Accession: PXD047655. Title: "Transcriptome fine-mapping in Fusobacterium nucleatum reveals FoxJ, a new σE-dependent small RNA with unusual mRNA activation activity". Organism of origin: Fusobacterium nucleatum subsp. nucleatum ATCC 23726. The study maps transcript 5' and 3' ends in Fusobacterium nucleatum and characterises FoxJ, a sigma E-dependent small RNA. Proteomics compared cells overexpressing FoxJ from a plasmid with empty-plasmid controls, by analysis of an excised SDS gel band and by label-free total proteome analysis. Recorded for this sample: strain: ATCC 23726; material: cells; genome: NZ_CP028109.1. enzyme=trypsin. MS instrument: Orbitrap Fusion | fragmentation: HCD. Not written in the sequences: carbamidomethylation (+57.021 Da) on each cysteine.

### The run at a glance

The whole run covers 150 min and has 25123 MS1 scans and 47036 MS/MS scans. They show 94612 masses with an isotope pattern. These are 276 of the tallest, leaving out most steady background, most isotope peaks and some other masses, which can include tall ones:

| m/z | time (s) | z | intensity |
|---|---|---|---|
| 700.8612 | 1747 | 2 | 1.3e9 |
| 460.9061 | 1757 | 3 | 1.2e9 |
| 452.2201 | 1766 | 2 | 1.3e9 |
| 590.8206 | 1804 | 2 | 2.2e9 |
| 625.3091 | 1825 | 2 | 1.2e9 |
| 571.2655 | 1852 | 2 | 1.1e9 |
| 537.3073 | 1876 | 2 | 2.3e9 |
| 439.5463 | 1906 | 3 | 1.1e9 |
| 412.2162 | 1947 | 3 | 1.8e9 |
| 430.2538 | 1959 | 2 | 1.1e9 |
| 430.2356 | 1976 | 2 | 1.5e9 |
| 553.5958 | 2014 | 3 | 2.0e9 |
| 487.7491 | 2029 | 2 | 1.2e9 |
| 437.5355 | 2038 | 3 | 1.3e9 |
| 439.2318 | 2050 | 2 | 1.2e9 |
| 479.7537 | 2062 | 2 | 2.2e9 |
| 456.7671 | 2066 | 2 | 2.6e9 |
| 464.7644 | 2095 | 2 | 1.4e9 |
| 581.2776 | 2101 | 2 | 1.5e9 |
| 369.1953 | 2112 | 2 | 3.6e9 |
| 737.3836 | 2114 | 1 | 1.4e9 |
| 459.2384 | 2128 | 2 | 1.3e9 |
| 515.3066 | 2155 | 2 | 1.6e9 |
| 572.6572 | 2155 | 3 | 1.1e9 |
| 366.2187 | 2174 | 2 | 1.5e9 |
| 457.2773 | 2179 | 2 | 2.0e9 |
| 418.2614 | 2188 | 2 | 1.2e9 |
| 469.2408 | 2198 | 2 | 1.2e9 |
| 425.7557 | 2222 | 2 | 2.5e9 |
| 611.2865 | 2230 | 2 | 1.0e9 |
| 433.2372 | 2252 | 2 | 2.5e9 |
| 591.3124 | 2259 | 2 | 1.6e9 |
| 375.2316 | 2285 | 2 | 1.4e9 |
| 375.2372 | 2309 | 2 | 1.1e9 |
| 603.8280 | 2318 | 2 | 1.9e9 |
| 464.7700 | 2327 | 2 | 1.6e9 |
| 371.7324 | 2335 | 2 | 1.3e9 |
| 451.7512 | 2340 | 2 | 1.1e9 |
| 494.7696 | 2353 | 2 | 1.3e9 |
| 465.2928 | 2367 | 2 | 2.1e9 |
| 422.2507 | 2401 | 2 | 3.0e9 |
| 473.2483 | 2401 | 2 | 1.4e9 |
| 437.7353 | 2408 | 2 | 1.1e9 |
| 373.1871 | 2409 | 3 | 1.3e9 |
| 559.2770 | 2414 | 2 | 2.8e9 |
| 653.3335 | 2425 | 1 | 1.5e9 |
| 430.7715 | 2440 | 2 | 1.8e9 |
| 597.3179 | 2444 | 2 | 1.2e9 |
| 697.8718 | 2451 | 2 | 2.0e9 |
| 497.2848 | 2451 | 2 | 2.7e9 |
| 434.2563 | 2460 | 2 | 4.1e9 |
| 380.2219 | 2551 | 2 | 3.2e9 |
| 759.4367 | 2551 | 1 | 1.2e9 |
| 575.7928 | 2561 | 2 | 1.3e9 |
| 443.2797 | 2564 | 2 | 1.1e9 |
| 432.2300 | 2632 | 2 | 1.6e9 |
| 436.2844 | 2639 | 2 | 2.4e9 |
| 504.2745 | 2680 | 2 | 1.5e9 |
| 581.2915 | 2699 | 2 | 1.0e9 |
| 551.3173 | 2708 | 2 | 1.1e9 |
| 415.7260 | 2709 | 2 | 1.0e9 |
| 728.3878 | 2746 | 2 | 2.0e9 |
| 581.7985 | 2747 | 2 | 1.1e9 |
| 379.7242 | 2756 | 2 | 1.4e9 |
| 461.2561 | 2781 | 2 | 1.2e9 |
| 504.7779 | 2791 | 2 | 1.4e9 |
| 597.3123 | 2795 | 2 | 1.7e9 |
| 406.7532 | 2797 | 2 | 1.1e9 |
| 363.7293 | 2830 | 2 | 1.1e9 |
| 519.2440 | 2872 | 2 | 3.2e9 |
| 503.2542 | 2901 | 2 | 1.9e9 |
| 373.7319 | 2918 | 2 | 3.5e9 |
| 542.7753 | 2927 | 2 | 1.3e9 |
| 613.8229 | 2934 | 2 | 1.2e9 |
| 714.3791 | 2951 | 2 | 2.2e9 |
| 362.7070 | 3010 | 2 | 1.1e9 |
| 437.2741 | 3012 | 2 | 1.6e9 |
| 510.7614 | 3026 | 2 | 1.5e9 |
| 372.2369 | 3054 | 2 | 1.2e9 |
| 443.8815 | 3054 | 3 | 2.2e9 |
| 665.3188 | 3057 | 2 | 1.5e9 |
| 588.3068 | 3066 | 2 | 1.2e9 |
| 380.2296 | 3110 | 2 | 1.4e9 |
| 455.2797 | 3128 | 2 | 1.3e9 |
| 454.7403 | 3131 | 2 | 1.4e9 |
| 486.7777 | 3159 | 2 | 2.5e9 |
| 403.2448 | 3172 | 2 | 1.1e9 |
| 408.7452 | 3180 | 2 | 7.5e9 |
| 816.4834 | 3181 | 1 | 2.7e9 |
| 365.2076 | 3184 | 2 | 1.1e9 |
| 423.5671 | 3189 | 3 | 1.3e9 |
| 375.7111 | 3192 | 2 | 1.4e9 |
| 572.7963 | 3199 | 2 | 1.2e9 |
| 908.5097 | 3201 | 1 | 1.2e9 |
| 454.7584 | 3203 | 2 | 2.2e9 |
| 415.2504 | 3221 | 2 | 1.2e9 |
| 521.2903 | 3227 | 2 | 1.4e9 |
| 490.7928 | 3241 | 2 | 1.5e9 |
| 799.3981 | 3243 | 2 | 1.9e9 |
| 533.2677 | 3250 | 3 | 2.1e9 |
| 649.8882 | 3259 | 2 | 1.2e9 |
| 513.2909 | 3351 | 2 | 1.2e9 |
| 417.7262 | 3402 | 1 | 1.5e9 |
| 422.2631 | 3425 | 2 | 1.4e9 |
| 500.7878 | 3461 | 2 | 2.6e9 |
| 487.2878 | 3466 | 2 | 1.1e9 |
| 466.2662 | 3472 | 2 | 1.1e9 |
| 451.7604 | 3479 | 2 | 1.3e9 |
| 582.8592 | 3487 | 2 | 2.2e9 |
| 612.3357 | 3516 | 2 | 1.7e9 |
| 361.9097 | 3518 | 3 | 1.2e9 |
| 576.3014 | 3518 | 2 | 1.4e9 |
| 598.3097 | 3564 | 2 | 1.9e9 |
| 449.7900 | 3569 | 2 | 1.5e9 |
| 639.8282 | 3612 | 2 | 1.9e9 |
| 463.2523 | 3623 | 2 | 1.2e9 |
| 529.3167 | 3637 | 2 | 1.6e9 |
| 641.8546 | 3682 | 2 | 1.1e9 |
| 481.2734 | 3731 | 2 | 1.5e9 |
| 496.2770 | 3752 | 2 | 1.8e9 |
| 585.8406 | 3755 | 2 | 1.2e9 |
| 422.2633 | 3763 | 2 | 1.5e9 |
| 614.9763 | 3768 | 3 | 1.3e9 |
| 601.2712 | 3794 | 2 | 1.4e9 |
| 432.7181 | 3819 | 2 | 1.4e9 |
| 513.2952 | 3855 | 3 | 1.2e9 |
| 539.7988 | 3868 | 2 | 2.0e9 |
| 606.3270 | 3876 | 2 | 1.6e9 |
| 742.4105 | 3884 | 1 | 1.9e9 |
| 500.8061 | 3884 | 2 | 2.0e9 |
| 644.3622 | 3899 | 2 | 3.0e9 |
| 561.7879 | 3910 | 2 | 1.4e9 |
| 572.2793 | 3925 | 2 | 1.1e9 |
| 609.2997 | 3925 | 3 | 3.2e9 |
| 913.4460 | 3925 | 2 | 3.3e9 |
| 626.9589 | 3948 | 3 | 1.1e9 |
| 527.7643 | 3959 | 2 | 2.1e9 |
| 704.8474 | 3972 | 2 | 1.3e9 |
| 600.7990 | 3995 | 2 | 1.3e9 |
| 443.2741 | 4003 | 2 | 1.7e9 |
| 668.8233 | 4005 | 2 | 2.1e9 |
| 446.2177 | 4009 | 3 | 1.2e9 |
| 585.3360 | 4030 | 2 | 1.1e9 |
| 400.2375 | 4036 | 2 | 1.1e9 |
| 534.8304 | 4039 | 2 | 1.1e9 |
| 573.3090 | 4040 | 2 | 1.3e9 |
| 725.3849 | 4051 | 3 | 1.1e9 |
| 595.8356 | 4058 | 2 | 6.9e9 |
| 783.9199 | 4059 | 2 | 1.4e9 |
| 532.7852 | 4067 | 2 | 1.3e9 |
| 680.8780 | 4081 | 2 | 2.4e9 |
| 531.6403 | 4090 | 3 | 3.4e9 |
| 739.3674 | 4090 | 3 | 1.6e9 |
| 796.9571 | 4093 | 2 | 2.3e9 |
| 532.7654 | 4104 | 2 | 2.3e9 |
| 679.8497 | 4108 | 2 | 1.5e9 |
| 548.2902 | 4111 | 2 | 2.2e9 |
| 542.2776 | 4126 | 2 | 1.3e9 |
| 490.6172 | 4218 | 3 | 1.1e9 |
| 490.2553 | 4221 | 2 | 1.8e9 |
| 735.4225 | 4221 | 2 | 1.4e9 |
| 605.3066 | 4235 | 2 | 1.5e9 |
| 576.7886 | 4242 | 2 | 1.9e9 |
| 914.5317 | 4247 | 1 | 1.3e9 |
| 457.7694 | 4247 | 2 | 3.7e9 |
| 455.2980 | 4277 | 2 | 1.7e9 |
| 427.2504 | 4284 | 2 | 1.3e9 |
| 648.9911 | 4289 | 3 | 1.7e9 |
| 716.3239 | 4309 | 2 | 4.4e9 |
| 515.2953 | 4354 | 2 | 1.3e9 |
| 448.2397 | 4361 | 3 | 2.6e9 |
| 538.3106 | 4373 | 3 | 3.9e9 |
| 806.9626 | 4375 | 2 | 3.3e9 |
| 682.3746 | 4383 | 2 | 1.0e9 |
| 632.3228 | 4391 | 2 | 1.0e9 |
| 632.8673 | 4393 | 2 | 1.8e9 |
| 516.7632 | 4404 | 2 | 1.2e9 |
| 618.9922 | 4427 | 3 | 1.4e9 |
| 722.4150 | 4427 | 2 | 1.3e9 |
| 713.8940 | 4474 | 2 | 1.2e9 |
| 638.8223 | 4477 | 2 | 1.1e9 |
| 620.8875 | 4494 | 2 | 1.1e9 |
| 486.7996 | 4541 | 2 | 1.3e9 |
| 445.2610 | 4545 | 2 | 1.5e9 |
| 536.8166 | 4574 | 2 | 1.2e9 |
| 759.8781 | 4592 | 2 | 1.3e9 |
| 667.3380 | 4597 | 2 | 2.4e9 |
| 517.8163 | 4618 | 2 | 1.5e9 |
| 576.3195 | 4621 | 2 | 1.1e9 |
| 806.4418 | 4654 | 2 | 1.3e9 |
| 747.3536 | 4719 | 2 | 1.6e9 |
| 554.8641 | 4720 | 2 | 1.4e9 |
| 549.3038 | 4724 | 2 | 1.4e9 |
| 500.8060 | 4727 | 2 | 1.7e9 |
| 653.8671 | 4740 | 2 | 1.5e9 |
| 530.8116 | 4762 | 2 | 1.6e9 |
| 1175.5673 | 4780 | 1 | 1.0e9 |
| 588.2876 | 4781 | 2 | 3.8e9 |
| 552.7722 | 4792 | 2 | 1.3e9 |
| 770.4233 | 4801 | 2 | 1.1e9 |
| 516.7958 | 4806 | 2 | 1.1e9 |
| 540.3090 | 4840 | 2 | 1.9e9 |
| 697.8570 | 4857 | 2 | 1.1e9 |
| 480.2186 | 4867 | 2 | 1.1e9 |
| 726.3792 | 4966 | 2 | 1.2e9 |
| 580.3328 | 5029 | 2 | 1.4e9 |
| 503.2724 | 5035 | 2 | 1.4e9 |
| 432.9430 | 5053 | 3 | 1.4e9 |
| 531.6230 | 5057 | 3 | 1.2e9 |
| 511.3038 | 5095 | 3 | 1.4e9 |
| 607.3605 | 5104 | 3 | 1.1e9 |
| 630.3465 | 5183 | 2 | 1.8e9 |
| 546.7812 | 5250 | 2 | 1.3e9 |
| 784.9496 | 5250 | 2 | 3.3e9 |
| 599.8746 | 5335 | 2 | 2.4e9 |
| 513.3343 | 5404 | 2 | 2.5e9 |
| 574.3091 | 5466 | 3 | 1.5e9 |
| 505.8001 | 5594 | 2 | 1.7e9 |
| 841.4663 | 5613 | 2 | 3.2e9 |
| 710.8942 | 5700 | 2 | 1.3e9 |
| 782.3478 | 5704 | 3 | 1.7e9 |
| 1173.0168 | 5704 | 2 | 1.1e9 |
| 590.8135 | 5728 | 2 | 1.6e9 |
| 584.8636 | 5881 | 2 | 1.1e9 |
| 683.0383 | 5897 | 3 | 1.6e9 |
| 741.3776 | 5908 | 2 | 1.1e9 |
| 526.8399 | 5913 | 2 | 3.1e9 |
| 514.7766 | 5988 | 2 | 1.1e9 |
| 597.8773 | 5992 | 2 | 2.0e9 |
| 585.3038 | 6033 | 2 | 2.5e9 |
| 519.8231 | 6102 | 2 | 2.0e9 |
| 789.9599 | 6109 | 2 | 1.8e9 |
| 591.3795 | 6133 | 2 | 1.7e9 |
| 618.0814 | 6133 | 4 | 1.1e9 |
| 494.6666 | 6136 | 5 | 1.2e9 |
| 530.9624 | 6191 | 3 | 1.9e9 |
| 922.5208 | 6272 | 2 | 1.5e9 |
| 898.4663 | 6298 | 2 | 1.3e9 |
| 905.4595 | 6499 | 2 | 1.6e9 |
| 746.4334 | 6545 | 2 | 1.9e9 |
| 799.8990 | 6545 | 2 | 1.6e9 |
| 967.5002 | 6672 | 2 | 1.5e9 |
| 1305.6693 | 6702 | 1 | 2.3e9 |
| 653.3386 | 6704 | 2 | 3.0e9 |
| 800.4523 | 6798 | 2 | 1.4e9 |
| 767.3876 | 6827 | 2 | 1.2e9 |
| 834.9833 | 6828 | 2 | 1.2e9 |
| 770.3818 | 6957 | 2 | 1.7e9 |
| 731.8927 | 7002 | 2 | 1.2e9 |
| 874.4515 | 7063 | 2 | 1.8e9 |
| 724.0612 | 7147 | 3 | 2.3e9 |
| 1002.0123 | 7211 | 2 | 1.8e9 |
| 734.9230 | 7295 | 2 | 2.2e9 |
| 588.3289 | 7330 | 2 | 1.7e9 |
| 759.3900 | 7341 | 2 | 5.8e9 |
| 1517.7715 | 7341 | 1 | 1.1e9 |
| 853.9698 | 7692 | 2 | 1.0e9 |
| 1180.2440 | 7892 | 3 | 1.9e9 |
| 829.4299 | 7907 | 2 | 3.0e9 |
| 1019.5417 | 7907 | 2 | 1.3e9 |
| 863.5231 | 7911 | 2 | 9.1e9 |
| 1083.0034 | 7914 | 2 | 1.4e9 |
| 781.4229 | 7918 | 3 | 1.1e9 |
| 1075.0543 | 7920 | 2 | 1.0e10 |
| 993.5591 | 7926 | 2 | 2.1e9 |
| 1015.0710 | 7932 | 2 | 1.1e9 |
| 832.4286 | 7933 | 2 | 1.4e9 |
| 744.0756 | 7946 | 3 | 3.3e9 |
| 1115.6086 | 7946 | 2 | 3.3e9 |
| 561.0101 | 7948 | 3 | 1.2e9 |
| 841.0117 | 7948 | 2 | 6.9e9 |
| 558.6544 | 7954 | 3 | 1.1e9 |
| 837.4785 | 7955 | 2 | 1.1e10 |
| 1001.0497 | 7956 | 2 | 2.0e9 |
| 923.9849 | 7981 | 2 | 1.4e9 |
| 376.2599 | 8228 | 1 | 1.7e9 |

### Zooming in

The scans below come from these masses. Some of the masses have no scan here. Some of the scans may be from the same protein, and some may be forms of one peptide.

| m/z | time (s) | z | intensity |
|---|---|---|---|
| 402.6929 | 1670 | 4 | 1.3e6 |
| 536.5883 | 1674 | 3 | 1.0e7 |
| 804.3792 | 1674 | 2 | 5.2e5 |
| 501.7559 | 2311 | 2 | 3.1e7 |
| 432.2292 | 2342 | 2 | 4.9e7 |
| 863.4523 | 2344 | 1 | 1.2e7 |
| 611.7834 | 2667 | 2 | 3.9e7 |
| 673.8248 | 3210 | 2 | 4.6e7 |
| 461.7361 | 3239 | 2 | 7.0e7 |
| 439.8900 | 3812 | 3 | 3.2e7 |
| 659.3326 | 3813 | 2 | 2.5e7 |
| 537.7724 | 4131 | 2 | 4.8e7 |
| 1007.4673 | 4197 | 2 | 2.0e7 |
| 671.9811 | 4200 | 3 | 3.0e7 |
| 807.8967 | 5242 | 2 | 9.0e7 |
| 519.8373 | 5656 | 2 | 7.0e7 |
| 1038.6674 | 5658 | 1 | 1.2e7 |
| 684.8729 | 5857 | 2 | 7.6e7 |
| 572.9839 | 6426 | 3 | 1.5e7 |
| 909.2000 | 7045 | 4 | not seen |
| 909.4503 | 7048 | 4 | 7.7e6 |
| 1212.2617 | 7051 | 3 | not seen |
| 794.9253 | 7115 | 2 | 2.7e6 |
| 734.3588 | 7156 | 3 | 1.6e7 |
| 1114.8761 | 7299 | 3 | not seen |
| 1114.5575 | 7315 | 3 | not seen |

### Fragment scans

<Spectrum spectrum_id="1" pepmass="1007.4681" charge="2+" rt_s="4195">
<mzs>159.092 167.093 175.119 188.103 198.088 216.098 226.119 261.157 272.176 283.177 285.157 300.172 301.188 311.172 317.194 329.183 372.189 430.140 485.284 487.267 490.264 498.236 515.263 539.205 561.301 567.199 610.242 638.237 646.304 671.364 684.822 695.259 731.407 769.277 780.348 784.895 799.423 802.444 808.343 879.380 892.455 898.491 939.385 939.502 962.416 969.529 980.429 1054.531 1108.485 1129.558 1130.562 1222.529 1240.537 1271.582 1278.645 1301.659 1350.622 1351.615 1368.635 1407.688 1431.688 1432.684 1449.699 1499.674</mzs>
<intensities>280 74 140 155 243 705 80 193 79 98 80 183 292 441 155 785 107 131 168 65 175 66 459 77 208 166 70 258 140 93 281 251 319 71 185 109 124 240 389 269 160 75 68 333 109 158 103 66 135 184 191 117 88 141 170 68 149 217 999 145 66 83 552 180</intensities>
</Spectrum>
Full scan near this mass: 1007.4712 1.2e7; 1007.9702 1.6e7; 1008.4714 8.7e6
Best hit: NTLWMPGCDHAGIATQNK (confident)
Ions assigned:
y2	261.157
y4	490.264
y5	561.301
y7	731.407
y8	802.444
y9	939.502
y10	1054.531
y12	1271.582
y13	1368.635
y13²⁺	684.822
y14	1499.674
b2	216.098
b3	329.183
b4	515.263
b5	646.304
y3-NH3	372.189
y13-H2O	1350.622
y13-NH3	1351.615
b2-H2O	198.088
b3-H2O	311.172
b4-NH3	498.236
a2	188.103
a3	301.188
a4	487.267
LW-CO internal	272.176
LW internal	300.172
PGCD internal	430.140
PGCDH internal	567.199
PGCDHA internal	638.237
immonium W	159.092

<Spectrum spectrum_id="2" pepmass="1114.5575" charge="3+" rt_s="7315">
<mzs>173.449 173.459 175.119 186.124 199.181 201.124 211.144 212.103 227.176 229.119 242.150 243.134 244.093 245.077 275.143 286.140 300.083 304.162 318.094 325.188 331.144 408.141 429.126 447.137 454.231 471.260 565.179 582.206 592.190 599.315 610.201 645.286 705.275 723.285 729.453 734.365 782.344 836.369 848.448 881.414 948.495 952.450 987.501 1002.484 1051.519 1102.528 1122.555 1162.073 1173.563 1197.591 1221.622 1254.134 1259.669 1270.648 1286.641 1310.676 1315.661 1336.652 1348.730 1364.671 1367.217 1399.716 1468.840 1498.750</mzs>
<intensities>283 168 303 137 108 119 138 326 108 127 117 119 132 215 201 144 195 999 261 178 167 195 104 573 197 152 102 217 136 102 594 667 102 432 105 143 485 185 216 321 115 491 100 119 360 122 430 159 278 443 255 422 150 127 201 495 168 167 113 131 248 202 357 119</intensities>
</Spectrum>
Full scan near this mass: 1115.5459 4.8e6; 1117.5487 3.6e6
Best hit: NSDEYIIIATSRPETMLADVAVAVHPEDER (probable)
Ions assigned:
y1	175.119
y2	304.162
y5	645.286
y6	782.344
y7	881.414
y8	952.450
y9	1051.519
y10	1122.555
y11	1221.622
y12	1336.652
y21²⁺	1162.073
y22²⁺	1197.591
y23²⁺	1254.134
y24²⁺	1310.676
y25²⁺	1367.217
b3-NH3	300.083
b4-NH3	429.126
b5-NH3	592.190
b6-NH3	705.275
b9-NH3	1002.484
II-CO internal	199.181
II internal	227.176
AVA internal	242.150
DE internal	245.077
ADV internal	286.140
DEY internal	408.141

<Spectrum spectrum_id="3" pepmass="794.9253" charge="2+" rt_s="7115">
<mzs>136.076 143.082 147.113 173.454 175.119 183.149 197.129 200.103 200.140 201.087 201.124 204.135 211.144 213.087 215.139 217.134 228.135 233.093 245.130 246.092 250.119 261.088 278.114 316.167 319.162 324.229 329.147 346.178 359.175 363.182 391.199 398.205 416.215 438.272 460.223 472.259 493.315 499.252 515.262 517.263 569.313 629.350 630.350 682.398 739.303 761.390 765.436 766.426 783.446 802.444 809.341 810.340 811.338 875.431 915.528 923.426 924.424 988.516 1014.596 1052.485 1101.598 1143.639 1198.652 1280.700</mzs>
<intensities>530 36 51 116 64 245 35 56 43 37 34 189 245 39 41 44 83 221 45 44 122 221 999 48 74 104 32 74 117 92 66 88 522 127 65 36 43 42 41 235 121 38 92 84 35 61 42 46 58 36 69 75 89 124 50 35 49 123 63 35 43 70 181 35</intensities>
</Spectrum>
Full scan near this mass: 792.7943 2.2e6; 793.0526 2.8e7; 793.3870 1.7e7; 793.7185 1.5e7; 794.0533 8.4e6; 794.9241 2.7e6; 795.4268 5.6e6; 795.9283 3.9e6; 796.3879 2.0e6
Best hit: YNLPIINMLTPDGK (confident)
Ions assigned:
y1	147.113
y2	204.135
y3	319.162
y4	416.215
y5	517.263
y6	630.350
y7	761.390
y8	875.431
y9	988.516
y10	1101.598
y11	1198.652
b2	278.114
b3	391.199
y4-H2O	398.205
y5-H2O	499.252
b2-NH3	261.088
a2	250.119
LP-CO internal	183.149
LT-H2O internal	197.129
NL-CO internal	200.140
LP internal	211.144
PD internal	213.087
LT internal	215.139
NL internal	228.135
NM internal	246.092
LPI internal	324.229
MLT internal	346.178
INM internal	359.175
NLPI internal	438.272
NMLT internal	460.223
IINM internal	472.259
PIINM internal	569.313
PIINML internal	682.398
immonium Y	136.076

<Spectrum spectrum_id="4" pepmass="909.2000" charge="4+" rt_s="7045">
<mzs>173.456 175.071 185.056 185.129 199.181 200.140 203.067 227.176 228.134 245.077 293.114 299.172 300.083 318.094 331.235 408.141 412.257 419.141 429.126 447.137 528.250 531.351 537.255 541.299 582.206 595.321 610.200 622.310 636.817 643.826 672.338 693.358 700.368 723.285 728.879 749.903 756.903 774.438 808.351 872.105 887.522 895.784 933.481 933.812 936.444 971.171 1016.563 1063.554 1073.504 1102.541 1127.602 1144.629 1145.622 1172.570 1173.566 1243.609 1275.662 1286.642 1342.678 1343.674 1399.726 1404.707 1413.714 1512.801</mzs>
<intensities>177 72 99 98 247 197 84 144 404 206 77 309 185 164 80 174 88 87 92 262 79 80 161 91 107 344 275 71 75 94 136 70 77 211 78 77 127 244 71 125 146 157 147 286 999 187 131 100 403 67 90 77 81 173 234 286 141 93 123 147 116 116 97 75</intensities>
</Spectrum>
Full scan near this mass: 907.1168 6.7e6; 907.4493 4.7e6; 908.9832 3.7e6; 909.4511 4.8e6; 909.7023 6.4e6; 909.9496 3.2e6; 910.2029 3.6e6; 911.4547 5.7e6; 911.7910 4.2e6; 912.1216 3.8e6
Best hit: DSDEYIIIATSRPETMLADVAVAVHPEDERYK (confident)
Ions assigned:
y4	595.321
y7	936.444
y8	1073.504
y8²⁺	537.255
y9	1172.570
y10	1243.609
y10²⁺	622.310
y11	1342.678
y12	1413.714
y13²⁺	756.903
y23³⁺	872.105
y24³⁺	895.784
y25²⁺	1399.726
y25³⁺	933.481
y26³⁺	971.171
b2	203.067
b3	318.094
b4	447.137
b5	610.200
b6	723.285
y8-H2O²⁺	528.250
b2-H2O	185.056
b3-H2O	300.083
b4-H2O	429.126
a2	175.071
a4	419.141
a5	582.206
IA internal	185.129
II-CO internal	199.181
II internal	227.176
DE internal	245.077
EY internal	293.114
DEY internal	408.141
y25³⁺ M+1	933.812
y9 M+1	1173.566
y11 M+1	1343.674

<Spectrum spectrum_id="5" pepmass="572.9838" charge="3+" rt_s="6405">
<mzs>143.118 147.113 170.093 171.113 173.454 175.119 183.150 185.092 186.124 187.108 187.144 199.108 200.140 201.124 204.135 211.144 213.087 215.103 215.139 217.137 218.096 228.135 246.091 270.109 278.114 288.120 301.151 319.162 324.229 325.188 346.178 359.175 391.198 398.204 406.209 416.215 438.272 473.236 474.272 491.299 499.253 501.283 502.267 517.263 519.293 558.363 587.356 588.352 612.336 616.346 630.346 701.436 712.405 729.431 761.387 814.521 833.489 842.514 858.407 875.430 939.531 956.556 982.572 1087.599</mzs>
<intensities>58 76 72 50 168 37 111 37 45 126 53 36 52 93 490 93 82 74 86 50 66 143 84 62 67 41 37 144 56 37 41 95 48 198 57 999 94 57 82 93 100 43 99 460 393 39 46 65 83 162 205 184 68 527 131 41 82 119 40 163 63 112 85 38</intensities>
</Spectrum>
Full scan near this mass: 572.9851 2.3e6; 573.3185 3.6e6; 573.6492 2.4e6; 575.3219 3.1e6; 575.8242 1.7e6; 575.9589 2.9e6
Relative to scan 3, the neutral mass is about 128.09 Da heavier. Shared peaks include scan 3's y1, y2, y3, y4, y5, y6, y7 and y8. Shifted by that mass: that scan's b2 to 406.209 (b3 here), b3 to 519.293 (b4 here).
Best hit: KYNLPIINMLTPDGK (confident)
Ions assigned:
y1	147.113
y2	204.135
y3	319.162
y4	416.215
y5	517.263
y6	630.346
y7	761.387
y8	875.430
b3	406.209
b4	519.293
b5	616.346
b6	729.431
b7	842.514
b8	956.556
b9	1087.599
y2-H2O	186.124
y2-NH3	187.108
y3-H2O	301.151
y4-H2O	398.204
y5-H2O	499.253
y6-H2O	612.336
y8-NH3	858.407
b4-H2O	501.283
b4-NH3	502.267
b6-NH3	712.405
b8-NH3	939.531
a4	491.299
a5	588.352
a6	701.436
a7	814.521
TP-CO internal	171.113
LP-CO internal	183.150
PD-CO internal	185.092
LT-CO internal	187.144
TP internal	199.108
NL-CO internal	200.140
LP internal	211.144
PD internal	213.087
LT internal	215.139
NM-CO internal	218.096
NL internal	228.135
NM internal	246.091
PDG internal	270.109
YN internal	278.114
LPI internal	324.229
NLP internal	325.188
MLT internal	346.178
INM internal	359.175
YNL internal	391.198
NLPI internal	438.272

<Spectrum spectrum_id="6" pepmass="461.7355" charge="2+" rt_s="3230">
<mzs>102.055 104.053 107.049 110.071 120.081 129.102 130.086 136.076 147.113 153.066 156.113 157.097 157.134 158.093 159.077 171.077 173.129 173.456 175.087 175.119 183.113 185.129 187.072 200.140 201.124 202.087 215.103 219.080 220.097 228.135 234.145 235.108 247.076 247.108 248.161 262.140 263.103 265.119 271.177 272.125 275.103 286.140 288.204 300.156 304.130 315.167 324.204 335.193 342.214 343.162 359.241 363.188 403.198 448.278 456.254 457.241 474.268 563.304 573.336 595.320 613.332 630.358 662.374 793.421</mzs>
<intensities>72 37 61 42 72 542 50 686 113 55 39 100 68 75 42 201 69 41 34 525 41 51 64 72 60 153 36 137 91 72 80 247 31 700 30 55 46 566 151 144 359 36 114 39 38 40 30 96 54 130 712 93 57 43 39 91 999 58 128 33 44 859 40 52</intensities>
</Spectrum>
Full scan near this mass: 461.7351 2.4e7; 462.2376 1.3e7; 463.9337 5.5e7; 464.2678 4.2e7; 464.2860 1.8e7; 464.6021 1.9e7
Best hit: EYGVDAIR (confident)
Ions assigned:
y1	175.119
y2	288.204
y3	359.241
y4	474.268
y5	573.336
y6	630.358
y7	793.421
y1-NH3	158.093
y2-NH3	271.177
y3-NH3	342.214
y4-H2O	456.254
y4-NH3	457.241
y6-NH3	613.332
b2-H2O	275.103
a1	102.055
a2	265.119
GV-CO internal	129.102
GV internal	157.097
AI-CO internal	157.134
DA-CO internal	159.077
AI internal	185.129
DA internal	187.072
VD internal	215.103
GVD internal	272.125
VDA internal	286.140
DAI internal	300.156
GVDA internal	343.162
immonium Y	136.076

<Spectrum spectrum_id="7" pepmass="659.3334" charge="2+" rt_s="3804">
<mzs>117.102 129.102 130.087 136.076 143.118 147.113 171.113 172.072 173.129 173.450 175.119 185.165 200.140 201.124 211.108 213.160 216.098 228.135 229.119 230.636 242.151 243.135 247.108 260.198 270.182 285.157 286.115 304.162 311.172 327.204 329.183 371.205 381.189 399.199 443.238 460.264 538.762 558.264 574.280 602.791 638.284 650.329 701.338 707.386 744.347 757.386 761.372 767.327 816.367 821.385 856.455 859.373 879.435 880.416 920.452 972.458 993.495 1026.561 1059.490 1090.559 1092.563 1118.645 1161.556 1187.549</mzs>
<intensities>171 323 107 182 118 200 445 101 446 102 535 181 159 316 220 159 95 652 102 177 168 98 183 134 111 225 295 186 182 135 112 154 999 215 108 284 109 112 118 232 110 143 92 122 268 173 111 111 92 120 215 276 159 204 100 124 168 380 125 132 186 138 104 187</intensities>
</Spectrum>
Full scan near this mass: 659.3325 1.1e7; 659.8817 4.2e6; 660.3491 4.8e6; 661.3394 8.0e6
Best hit: LGASLDWDRER (confident)
Ions assigned:
y1	175.119
y2	304.162
y3	460.264
y5	761.372
y5²⁺	381.189
y8²⁺	538.762
y9²⁺	574.280
y10²⁺	602.791
b2	171.113
b3	242.151
b4	329.183
y3-NH3	443.238
y4-NH3	558.264
y5-NH3	744.347
y6-NH3	859.373
y7-NH3	972.458
y8-NH3	1059.490
y10-NH3	1187.549
b4-H2O	311.172
a2	143.118
p-H2O²⁺	650.329
GAS internal	216.098

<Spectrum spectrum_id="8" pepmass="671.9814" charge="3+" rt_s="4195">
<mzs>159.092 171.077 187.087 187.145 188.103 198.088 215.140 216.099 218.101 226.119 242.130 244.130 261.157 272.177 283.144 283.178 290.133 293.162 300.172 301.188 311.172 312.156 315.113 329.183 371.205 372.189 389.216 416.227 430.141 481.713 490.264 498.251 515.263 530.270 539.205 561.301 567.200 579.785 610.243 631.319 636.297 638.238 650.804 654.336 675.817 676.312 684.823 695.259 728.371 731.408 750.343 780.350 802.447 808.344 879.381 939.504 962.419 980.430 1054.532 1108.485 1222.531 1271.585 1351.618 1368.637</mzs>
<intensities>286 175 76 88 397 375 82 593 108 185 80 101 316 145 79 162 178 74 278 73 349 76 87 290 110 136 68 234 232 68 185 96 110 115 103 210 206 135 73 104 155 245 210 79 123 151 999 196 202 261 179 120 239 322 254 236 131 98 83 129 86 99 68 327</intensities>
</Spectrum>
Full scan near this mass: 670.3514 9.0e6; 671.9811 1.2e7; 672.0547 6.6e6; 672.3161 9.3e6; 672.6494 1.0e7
Same neutral mass as scan 1, at another charge and at about the same time. The peaks in common include that scan's y5, y7, y8, y9, y10, y12, y13 and y13²⁺.
Best hit: NTLWMPGCDHAGIATQNK (confident)
Ions assigned:
y2	261.157
y3	389.216
y4	490.264
y5	561.301
y7	731.408
y8	802.447
y9	939.504
y10	1054.532
y12	1271.585
y12²⁺	636.297
y13	1368.637
y13²⁺	684.823
y14²⁺	750.343
b2	216.099
b3	329.183
b4	515.263
y2-NH3	244.130
y3-H2O	371.205
y3-NH3	372.189
y13-NH3	1351.618
y13-H2O²⁺	675.817
y13-NH3²⁺	676.312
b2-H2O	198.088
b3-H2O	311.172
b3-NH3	312.156
a2	188.103
a3	301.188
TL-CO internal	187.145
TL internal	215.140
LW-CO internal	272.177
LW internal	300.172
PGC internal	315.113
PGCD internal	430.141
PGCDH internal	567.200
PGCDHA internal	638.238
immonium W	159.092

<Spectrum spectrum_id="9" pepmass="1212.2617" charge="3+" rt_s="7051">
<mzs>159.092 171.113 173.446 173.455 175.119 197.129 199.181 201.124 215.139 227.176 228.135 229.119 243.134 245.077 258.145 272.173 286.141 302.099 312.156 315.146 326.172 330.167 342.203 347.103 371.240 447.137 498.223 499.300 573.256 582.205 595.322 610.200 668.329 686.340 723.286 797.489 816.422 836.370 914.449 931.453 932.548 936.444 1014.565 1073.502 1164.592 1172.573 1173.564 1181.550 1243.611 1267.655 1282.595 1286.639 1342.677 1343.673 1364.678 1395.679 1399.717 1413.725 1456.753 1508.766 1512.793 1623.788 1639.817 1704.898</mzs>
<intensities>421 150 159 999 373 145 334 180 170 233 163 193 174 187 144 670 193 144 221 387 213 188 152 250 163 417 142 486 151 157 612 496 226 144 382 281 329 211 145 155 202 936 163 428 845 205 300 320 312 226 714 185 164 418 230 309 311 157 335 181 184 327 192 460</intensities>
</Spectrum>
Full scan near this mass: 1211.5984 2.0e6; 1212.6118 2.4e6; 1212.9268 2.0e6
Best hit: DSDEYIIIATSRPETMLADVAVAVHPEDERYK as its M+1 isotope (probable)
Ions assigned:
y4	595.322
y7	936.444
y8	1073.502
y9	1172.573
y10	1243.611
y11	1342.677
y12	1413.725
y13	1512.793
y25²⁺	1399.717
b4	447.137
b5	610.200
b6	723.286
b7	836.370
b12	1364.678
b8-H2O	931.453
a5	582.205
ADV internal	286.141
y11 M+1	1343.673

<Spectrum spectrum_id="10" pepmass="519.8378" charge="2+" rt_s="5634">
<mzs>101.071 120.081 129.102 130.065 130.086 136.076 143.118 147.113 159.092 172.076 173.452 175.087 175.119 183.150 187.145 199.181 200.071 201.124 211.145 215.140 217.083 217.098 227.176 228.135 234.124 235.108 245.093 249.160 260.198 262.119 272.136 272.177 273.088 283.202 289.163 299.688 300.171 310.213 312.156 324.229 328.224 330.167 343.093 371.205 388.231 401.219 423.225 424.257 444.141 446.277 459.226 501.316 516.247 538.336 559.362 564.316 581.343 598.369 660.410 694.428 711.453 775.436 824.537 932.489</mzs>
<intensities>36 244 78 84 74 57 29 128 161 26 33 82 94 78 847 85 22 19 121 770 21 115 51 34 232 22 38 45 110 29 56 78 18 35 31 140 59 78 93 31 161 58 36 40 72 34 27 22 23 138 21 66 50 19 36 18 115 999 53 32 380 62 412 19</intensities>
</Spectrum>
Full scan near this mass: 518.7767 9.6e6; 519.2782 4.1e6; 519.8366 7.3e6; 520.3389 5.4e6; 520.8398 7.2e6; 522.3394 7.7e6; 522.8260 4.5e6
Best hit: TLILPLVNR (confident)
Ions assigned:
y1	175.119
y2	289.163
y3	388.231
y4	501.316
y5	598.369
y5²⁺	299.688
y6	711.453
y7	824.537
b2	215.140
b3	328.224
y2-NH3	272.136
y3-NH3	371.205
y5-NH3	581.343
y6-NH3	694.428
b3-H2O	310.213
a2	187.145
LP-CO internal	183.150
LI-CO internal	199.181
LP internal	211.145
LI internal	227.176
ILP internal	324.229
PLVN internal	424.257
Further peaks fit a co-eluting peptide: NFDTIWLK/2 at m/z 518.78, with y1 147.113, y2 260.198, b2 262.119, y3 446.277, y4 559.362, y5 660.410, y6 775.436

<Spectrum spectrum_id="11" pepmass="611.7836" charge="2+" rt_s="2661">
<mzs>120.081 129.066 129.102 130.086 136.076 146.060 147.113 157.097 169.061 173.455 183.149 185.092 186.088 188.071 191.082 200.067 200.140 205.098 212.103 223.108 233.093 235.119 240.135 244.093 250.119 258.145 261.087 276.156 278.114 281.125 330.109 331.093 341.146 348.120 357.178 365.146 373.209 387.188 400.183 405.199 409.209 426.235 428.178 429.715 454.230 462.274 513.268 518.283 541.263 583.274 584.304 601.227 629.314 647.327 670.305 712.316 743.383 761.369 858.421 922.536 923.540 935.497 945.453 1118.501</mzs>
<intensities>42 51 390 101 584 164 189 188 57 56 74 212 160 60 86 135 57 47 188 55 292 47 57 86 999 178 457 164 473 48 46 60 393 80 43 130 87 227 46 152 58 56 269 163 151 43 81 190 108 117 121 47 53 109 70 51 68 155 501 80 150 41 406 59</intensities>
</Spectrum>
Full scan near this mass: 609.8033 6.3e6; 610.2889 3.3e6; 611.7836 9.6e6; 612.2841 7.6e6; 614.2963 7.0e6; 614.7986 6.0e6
Best hit: NYSPNEIEEK (confident)
Ions assigned:
y1	147.113
y2	276.156
y3	405.199
y4	518.283
y5	647.327
y6	761.369
y7	858.421
y7²⁺	429.715
y8	945.453
b2	278.114
b3	365.146
y1-H2O	129.102
y1-NH3	130.086
y2-H2O	258.145
y3-H2O	387.188
y5-H2O	629.314
b2-NH3	261.087
b3-NH3	348.120
a2	250.119
SP-CO internal	157.097
SP internal	185.092
PN internal	212.103
NE internal	244.093
PNE internal	341.146
NEI internal	357.178
SPNE internal	428.178
PNEI internal	454.230
PNEIE internal	583.274
PNEIEE internal	712.316
immonium Y	136.076

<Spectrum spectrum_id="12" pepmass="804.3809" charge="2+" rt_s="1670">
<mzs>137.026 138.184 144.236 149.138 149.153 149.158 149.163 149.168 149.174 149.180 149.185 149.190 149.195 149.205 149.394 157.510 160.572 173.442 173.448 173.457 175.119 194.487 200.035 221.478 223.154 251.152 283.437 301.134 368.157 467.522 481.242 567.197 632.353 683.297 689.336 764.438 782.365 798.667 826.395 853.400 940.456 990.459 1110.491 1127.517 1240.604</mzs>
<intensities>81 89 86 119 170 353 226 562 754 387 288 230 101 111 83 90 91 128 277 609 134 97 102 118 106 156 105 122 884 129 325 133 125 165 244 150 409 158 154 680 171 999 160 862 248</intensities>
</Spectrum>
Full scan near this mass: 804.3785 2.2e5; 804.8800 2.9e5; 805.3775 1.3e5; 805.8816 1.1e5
Best hit: TEHLHHAVGQCYR (confident)
Ions assigned:
y1	175.119
y5	683.297
y6	782.365
y7	853.400
y8	990.459
y9	1127.517
y10	1240.604
y11²⁺	689.336
b3	368.157
b4	481.242
b7	826.395
y9-NH3	1110.491
HL-CO internal	223.154
HL internal	251.152

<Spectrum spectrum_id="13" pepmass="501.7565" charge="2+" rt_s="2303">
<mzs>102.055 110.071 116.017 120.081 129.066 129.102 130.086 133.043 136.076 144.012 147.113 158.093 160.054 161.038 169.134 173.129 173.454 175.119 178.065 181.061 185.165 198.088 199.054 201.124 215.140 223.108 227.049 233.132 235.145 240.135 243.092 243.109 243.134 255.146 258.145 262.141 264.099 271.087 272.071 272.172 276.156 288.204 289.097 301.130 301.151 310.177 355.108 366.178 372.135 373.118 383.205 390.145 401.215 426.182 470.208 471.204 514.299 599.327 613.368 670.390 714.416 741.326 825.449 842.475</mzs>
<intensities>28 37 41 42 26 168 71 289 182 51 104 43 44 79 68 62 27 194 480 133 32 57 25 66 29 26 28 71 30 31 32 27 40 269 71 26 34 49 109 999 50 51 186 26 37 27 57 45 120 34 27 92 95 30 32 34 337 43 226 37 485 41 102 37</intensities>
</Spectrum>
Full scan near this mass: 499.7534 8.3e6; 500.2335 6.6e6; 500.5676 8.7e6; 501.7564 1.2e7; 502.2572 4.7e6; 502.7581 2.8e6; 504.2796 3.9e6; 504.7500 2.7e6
Best hit: CQTVIEPR (confident)
Ions assigned:
y1	175.119
y2	272.172
y3	401.215
y4	514.299
y5	613.368
y6	714.416
y7	842.475
b2	289.097
b3	390.145
y1-NH3	158.093
y2-NH3	255.146
y3-H2O	383.205
y7-NH3	825.449
b2-H2O	271.087
b2-NH3	272.071
b3-H2O	372.135
b3-NH3	373.118
b4-H2O	471.204
a1	133.043
TV-CO internal	173.129
TV internal	201.124
IE-CO internal	215.140
IE internal	243.134
immonium E	102.055

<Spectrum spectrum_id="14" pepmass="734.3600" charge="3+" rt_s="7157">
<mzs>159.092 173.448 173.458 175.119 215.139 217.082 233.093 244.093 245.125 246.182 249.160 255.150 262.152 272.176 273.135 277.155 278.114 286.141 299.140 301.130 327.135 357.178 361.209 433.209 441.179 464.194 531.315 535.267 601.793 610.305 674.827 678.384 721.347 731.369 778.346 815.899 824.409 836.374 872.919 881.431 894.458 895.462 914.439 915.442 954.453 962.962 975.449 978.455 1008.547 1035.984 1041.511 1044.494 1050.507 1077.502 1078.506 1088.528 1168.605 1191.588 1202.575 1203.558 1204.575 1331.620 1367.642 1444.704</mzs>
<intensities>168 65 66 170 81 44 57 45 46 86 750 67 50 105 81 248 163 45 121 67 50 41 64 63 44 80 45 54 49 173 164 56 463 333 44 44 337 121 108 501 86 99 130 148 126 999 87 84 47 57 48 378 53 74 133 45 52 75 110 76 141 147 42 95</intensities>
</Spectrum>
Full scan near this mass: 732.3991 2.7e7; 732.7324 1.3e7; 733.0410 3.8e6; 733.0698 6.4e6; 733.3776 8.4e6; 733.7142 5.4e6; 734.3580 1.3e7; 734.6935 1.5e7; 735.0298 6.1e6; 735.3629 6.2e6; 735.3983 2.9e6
Best hit: IYYNWLENIRDWCISR (confident)
Ions assigned:
y1	175.119
y2	262.152
y4	535.267
y5	721.347
y6	836.374
y9²⁺	610.305
y10²⁺	674.827
y11²⁺	731.369
y12²⁺	824.409
y13²⁺	881.431
y14²⁺	962.962
y15²⁺	1044.494
b2	277.155
y2-NH3	245.125
y7-NH3	975.449
y8-NH3	1088.528
y9-NH3	1202.575
y9-NH3²⁺	601.793
y10-NH3	1331.620
y11-NH3	1444.704
y12-NH3²⁺	815.899
y13-NH3²⁺	872.919
y14-NH3²⁺	954.453
y15-NH3²⁺	1035.984
b8-H2O	1078.506
b9-H2O	1191.588
a2	249.160
EN internal	244.093
NW-CO internal	273.135
YN internal	278.114
YY-CO internal	299.140
NW internal	301.130
YY internal	327.135
LEN internal	357.178
YYN internal	441.179
YNW internal	464.194
immonium W	159.092

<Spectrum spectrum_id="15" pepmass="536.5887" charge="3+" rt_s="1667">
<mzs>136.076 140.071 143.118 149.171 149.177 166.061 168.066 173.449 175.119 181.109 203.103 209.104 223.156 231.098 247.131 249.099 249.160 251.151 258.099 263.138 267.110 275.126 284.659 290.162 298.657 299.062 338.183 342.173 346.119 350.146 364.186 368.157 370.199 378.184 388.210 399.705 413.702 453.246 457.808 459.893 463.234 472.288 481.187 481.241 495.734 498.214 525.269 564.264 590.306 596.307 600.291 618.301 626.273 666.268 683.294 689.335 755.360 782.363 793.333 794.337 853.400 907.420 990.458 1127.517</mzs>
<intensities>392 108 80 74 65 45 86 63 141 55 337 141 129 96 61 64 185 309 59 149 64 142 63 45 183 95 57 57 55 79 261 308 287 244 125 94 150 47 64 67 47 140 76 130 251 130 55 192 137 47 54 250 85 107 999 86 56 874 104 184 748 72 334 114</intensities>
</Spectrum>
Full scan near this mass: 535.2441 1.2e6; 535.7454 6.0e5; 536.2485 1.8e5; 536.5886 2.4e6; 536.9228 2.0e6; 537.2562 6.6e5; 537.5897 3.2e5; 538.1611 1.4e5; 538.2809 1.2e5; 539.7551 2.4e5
The same neutral mass as scan 12, at another charge and at about the same time. The peaks in common include that scan's b4, y1, y5, y6, y7, y8, y9 and y11²⁺.
Best hit: TEHLHHAVGQCYR (confident)
Ions assigned:
y1	175.119
y2	338.183
y3	498.214
y4	626.273
y5	683.294
y6	782.363
y7	853.400
y8	990.458
y8²⁺	495.734
y9	1127.517
y9²⁺	564.264
y11²⁺	689.335
y11³⁺	459.893
b2	231.098
b3	368.157
b4	481.241
b5	618.301
b6	755.360
b6²⁺	378.184
b7²⁺	413.702
b8²⁺	463.234
y3-NH3	481.187
y5-NH3	666.268
b3-H2O	350.146
b5-H2O	600.291
a2	203.103
a4	453.246
a5	590.306
HA-CO internal	181.109
HA internal	209.104
HL-CO internal	223.156
HH-CO internal	247.131
EH-H2O internal	249.099
HL internal	251.151
EH internal	267.110
HH internal	275.126
GQC internal	346.119
HLH internal	388.210
HLHH internal	525.269
immonium Y	136.076

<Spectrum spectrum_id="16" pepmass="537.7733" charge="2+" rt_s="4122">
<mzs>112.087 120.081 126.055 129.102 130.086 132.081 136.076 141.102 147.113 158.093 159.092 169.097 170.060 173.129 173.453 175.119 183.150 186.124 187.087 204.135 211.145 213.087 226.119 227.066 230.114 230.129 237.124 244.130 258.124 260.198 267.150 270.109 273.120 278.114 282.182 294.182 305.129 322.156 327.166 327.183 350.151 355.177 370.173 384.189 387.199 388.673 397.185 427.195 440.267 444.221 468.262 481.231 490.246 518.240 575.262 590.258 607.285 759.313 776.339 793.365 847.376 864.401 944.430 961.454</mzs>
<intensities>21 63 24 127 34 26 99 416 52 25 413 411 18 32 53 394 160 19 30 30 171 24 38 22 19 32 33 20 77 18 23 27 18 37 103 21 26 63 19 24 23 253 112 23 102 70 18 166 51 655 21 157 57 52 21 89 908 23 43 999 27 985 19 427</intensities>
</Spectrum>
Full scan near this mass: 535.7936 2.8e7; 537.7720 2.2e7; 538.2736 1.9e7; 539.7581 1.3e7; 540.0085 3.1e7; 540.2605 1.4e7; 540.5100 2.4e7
Best hit: IPAWYGPDR (confident)
Ions assigned:
y1	175.119
y3	387.199
y4	444.221
y5	607.285
y6	793.365
y6²⁺	397.185
y7	864.401
y8	961.454
y8²⁺	481.231
b2	211.145
b3	282.182
b4	468.262
y1-NH3	158.093
y2-NH3	273.120
y3-NH3	370.173
y4-NH3	427.195
y5-NH3	590.258
y6-NH3	776.339
y6-NH3²⁺	388.673
y7-NH3	847.376
y8-NH3	944.430
a2	183.150
a4	440.267
PA-CO internal	141.102
PA internal	169.097
PD internal	213.087
AW-CO internal	230.129
AW internal	258.124
GPD internal	270.109
WY-CO internal	322.156
WY internal	350.151
PAW internal	355.177
PAWY internal	518.240
PAWYG internal	575.262
immonium R-NH3	112.087
immonium Y	136.076
immonium W	159.092

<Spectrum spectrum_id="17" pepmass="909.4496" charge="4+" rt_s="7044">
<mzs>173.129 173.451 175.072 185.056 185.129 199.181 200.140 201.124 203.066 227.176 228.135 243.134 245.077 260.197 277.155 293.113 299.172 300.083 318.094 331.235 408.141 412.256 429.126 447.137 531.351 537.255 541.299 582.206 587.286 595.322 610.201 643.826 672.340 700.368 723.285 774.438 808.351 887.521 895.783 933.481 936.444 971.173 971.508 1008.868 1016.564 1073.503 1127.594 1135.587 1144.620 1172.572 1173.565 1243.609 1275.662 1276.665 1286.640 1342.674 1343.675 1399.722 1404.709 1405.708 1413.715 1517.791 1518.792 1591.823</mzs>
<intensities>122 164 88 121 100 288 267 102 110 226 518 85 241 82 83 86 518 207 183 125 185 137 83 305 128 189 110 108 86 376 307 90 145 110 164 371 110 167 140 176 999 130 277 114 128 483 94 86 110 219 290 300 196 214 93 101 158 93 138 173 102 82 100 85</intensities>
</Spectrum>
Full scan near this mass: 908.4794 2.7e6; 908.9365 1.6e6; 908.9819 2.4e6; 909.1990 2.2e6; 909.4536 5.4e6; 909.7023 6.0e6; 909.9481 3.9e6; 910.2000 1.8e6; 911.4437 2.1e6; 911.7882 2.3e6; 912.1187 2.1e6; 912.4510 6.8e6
Best hit: DSDEYIIIATSRPETMLADVAVAVHPEDERYK as its M+1 isotope (probable)
Ions assigned:
y4	595.322
y7	936.444
y8	1073.503
y8²⁺	537.255
y9	1172.572
y10	1243.609
y11	1342.674
y12	1413.715
y24³⁺	895.783
y25²⁺	1399.722
y25³⁺	933.481
y26³⁺	971.173
y27³⁺	1008.868
b2	203.066
b3	318.094
b4	447.137
b5	610.201
b6	723.285
b2-H2O	185.056
b3-H2O	300.083
b4-H2O	429.126
a2	175.072
a5	582.206
IA internal	185.129
II-CO internal	199.181
II internal	227.176
DE internal	245.077
YI internal	277.155
EY internal	293.113
DEY internal	408.141
y26³⁺ M+1	971.508
y11 M+1	1343.675

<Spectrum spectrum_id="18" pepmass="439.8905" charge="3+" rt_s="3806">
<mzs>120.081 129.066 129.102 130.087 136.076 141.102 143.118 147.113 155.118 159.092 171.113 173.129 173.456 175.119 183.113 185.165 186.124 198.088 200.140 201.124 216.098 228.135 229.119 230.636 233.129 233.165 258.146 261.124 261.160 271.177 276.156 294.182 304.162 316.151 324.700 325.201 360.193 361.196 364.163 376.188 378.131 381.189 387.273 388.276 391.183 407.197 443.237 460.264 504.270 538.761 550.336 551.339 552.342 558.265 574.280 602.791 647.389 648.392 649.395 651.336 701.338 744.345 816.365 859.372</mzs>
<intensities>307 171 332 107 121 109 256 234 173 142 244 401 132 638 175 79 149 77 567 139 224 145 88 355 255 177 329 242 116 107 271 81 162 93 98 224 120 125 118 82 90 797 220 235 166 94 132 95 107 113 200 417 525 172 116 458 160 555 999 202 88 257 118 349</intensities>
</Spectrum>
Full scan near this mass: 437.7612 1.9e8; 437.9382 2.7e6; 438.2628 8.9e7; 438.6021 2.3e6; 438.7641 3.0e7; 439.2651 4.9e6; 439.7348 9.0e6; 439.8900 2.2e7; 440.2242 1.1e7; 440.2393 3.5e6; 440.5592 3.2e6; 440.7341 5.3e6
Same neutral mass as scan 7, at another charge and at about the same time. The peaks in common include scan 7's b2, y1, y2, y3, y5²⁺, y8²⁺, y9²⁺ and y10²⁺.
Best hit: LGASLDWDRER (confident)
Ions assigned:
y1	175.119
y2	304.162
y3	460.264
y3²⁺	230.636
y5²⁺	381.189
y8²⁺	538.761
y9²⁺	574.280
y10²⁺	602.791
b2	171.113
y3-NH3	443.237
y4-NH3	558.265
y5-NH3	744.345
y6-NH3	859.372
a2	143.118
GAS-H2O internal	198.088
GAS internal	216.098
SLD internal	316.151
immonium W	159.092

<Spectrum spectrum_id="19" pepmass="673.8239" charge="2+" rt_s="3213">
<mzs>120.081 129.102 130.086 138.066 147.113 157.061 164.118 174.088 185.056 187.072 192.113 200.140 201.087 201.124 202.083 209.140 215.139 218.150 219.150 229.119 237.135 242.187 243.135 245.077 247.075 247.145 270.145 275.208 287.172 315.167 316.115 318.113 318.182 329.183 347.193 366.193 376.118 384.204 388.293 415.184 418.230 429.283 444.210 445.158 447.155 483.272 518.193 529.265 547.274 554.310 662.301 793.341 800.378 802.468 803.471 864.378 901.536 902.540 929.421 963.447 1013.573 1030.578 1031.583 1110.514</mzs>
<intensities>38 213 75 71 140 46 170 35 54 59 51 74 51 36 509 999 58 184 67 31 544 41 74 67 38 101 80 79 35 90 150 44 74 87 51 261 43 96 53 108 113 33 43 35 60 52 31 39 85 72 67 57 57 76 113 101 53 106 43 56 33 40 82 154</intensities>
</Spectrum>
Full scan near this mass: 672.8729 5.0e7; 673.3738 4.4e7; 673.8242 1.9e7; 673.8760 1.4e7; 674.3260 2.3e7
Best hit: HVFVAMDEAEAK (confident)
Ions assigned:
y1	147.113
y2	218.150
y3	347.193
y4	418.230
y5	547.274
y6	662.301
y7	793.341
y8	864.378
y9	963.447
y10	1110.514
b2	237.135
b3	384.204
b4	483.272
b5	554.310
b7	800.378
b8	929.421
y1-H2O	129.102
y1-NH3	130.086
y2-H2O	200.140
y2-NH3	201.124
y3-H2O	329.183
y5-H2O	529.265
b3-H2O	366.193
a2	209.140
EA internal	201.087
VF-CO internal	219.150
DE internal	245.077
MD internal	247.075
VF internal	247.145
DEA internal	316.115
AMD internal	318.113
FVA internal	318.182
MDE internal	376.118
DEAE internal	445.158
AMDE internal	447.155
immonium F	120.081
Further peaks fit a co-eluting peptide: SNIEVGEEVIKK/2 at m/z 672.87, with b2 202.083, y2 275.208, b3 315.167, y3 388.293, b4 444.210, y7 802.468, y8 901.536, y9 1030.578

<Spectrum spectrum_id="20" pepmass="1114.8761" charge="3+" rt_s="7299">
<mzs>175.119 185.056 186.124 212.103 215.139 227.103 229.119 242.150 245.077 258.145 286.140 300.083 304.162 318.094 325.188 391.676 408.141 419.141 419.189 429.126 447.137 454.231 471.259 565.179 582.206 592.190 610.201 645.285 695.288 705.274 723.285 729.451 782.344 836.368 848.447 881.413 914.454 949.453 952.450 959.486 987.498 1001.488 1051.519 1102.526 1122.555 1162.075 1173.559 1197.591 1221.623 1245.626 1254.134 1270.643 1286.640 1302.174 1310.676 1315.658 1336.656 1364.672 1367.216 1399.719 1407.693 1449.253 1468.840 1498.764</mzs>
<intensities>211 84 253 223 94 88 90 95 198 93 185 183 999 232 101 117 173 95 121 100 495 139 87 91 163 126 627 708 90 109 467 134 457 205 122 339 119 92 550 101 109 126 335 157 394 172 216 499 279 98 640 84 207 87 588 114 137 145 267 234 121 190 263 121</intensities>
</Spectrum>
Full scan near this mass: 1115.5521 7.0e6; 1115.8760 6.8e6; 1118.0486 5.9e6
Against scan 4, the neutral mass is about 291.16 Da lighter. Recurring here: scan 4's b3, b4, b5 and b6. Shifted by that mass, divided by the ion's charge: that scan's y4 to 304.162 (y2 here), y7 to 645.285 (y5 here), y8 to 782.344 (y6 here), y8²⁺ to 391.676 (y6²⁺ here), y9 to 881.413 (y7 here).
Best hit: DSDEYIIIATSRPETMLADVAVAVHPEDER (confident)
Ions assigned:
y1	175.119
y2	304.162
y3	419.189
y5	645.285
y6	782.344
y6²⁺	391.676
y7	881.413
y8	952.450
y9	1051.519
y10	1122.555
y11	1221.623
y12	1336.656
y13	1407.693
y21²⁺	1162.075
y22²⁺	1197.591
y23²⁺	1254.134
y24²⁺	1310.676
y25²⁺	1367.216
b3	318.094
b4	447.137
b5	610.201
b6	723.285
b7	836.368
b8	949.453
b12	1364.672
y23-NH3²⁺	1245.626
y24-NH3²⁺	1302.174
b2-H2O	185.056
b3-H2O	300.083
b4-H2O	429.126
b5-H2O	592.190
b6-H2O	705.274
b20-NH3²⁺	1102.526
a4	419.141
a5	582.206
a6	695.288
PE internal	227.103
AVA internal	242.150
DE internal	245.077
ADV internal	286.140
DEY internal	408.141

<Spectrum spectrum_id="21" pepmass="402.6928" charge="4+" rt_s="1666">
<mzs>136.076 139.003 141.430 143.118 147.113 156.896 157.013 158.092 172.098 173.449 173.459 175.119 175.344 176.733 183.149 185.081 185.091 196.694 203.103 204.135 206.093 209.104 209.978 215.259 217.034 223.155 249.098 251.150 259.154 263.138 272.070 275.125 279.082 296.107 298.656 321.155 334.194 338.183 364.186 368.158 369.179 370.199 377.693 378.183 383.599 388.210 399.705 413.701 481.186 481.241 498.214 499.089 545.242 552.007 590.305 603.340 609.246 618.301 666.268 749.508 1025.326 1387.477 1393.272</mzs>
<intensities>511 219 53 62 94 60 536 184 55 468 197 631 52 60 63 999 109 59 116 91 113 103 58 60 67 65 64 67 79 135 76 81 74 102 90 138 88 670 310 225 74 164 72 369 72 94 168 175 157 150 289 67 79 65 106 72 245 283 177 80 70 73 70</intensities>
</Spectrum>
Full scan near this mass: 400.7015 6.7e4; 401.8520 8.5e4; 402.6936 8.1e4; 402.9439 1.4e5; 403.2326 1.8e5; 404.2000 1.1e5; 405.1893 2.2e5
Same neutral mass as scan 15, at another charge and at about the same time. Recurring here: scan 15's b3, b4, b5, b6²⁺, b7²⁺, y1, y2 and y3.
Best hit: TEHLHHAVGQCYR (confident)
Ions assigned:
y1	175.119
y2	338.183
y3	498.214
b3	368.158
b4	481.241
b5	618.301
b6²⁺	378.183
b7²⁺	413.701
y1-NH3	158.092
y2-NH3	321.155
y3-NH3	481.186
y4-NH3	609.246
y5-NH3	666.268
b6-H2O²⁺	369.179
a2	203.103
a5	590.305
HA internal	209.104
HL-CO internal	223.155
HL internal	251.150
HH internal	275.125
HLH internal	388.210
immonium Y	136.076

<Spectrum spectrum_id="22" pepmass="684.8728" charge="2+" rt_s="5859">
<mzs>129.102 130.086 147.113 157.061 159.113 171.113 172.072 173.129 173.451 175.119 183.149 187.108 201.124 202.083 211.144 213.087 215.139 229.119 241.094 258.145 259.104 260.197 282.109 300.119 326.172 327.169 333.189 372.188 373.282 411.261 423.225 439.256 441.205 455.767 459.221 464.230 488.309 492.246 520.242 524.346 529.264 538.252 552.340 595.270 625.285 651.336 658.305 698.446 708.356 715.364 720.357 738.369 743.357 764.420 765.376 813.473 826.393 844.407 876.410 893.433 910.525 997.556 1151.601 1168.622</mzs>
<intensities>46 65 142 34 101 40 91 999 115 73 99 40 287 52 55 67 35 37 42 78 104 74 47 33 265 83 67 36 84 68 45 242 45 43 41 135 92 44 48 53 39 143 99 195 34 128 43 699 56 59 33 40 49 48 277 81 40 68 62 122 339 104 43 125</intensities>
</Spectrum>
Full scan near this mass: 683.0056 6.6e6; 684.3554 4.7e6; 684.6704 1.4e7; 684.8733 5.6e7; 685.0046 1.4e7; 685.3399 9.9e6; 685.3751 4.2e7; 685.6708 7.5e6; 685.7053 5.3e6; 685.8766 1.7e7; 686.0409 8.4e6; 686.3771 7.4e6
Best hit: SLGNSPDPLDLIK (confident)
Ions assigned:
y1	147.113
y2	260.197
y3	373.282
y4	488.309
y6	698.446
y7	813.473
y8	910.525
y8²⁺	455.767
y9	997.556
y11	1168.622
b2	201.124
b3	258.145
b4	372.188
b5	459.221
y1-H2O	129.102
y1-NH3	130.086
y11-NH3	1151.601
b5-H2O	441.205
a2	173.129
LG internal	171.113
GN internal	172.072
PL-CO internal	183.149
NS internal	202.083
PL internal	211.144
PD internal	213.087
LD internal	229.119
GNS-H2O internal	241.094
GNS internal	259.104
SPD-H2O internal	282.109
SPD internal	300.119
DPL internal	326.172
PDPL internal	423.225
PLDL internal	439.256
PDPLD internal	538.252
PLDLI internal	552.340
PDPLDL internal	651.336

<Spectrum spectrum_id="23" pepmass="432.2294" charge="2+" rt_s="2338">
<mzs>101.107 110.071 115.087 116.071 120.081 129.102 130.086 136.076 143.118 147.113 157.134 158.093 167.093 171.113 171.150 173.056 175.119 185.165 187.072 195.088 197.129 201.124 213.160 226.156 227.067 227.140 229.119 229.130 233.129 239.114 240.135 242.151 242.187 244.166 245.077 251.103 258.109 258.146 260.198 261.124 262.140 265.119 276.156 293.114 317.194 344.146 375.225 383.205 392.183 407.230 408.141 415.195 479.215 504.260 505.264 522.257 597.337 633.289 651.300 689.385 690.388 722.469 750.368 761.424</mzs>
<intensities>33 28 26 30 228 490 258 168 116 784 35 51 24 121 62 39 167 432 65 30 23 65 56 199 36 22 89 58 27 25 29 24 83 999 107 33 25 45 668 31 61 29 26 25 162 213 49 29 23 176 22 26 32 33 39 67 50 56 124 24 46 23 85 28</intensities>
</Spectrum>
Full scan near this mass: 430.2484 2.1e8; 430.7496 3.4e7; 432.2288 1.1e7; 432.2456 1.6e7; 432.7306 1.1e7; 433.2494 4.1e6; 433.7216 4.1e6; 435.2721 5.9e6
Best hit: IVEDYPK (confident)
Ions assigned:
y1	147.113
y2	244.166
y3	407.230
y4	522.257
y5	651.300
y6	750.368
b2	213.160
y1-H2O	129.102
y1-NH3	130.086
y2-H2O	226.156
y2-NH3	227.140
y5-H2O	633.289
a2	185.165
VE-CO internal	201.124
ED-H2O internal	227.067
VE internal	229.119
YP-CO internal	233.129
ED internal	245.077
YP internal	261.124
VED internal	344.146
EDY internal	408.141
immonium K	101.107
immonium Y	136.076

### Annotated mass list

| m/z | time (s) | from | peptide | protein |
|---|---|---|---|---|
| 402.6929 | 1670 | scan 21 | TEHLHHAVGQCYR | valS |
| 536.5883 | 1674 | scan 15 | TEHLHHAVGQCYR | valS |
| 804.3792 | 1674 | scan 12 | TEHLHHAVGQCYR | valS |
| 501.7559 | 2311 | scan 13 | CQTVIEPR | valS |
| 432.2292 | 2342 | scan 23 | IVEDYPK | valS |
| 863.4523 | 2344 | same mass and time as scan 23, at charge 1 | IVEDYPK | valS |
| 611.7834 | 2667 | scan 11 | NYSPNEIEEK | valS |
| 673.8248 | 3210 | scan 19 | HVFVAMDEAEAK | valS |
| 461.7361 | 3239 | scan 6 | EYGVDAIR | valS |
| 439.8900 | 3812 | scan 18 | LGASLDWDRER | valS |
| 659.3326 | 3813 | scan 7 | LGASLDWDRER | valS |
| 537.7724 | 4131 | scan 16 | IPAWYGPDR | valS |
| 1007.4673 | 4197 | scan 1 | NTLWMPGCDHAGIATQNK | valS |
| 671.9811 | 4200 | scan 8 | NTLWMPGCDHAGIATQNK | valS |
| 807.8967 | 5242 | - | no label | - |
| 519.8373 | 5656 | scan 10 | TLILPLVNR | valS |
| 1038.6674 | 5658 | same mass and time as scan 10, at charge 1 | TLILPLVNR | valS |
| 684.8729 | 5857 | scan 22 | SLGNSPDPLDLIK | valS |
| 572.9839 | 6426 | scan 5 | KYNLPIINMLTPDGK | valS |
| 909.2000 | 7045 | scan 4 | DSDEYIIIATSRPETMLADVAVAVHPEDERYK | valS |
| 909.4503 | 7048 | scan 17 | DSDEYIIIATSRPETMLADVAVAVHPEDERYK as its M+1 isotope | valS |
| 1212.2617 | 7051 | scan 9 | DSDEYIIIATSRPETMLADVAVAVHPEDERYK as its M+1 isotope | valS |
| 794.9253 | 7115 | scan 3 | YNLPIINMLTPDGK | valS |
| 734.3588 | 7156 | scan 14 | IYYNWLENIRDWCISR | valS |
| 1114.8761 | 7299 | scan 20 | DSDEYIIIATSRPETMLADVAVAVHPEDER | valS |
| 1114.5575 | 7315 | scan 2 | NSDEYIIIATSRPETMLADVAVAVHPEDER | a variant or close relative of valS |

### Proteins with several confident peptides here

- Scans 1, 2, 3, 4, 5, 6, 7, 8, 9, 10, 11, 12, 13, 14, 15, 16, 17, 18, 19, 20, 21, 22 and 23: 17 peptides of Valine--tRNA ligase (valS, Q8RHK3) or of its close relatives.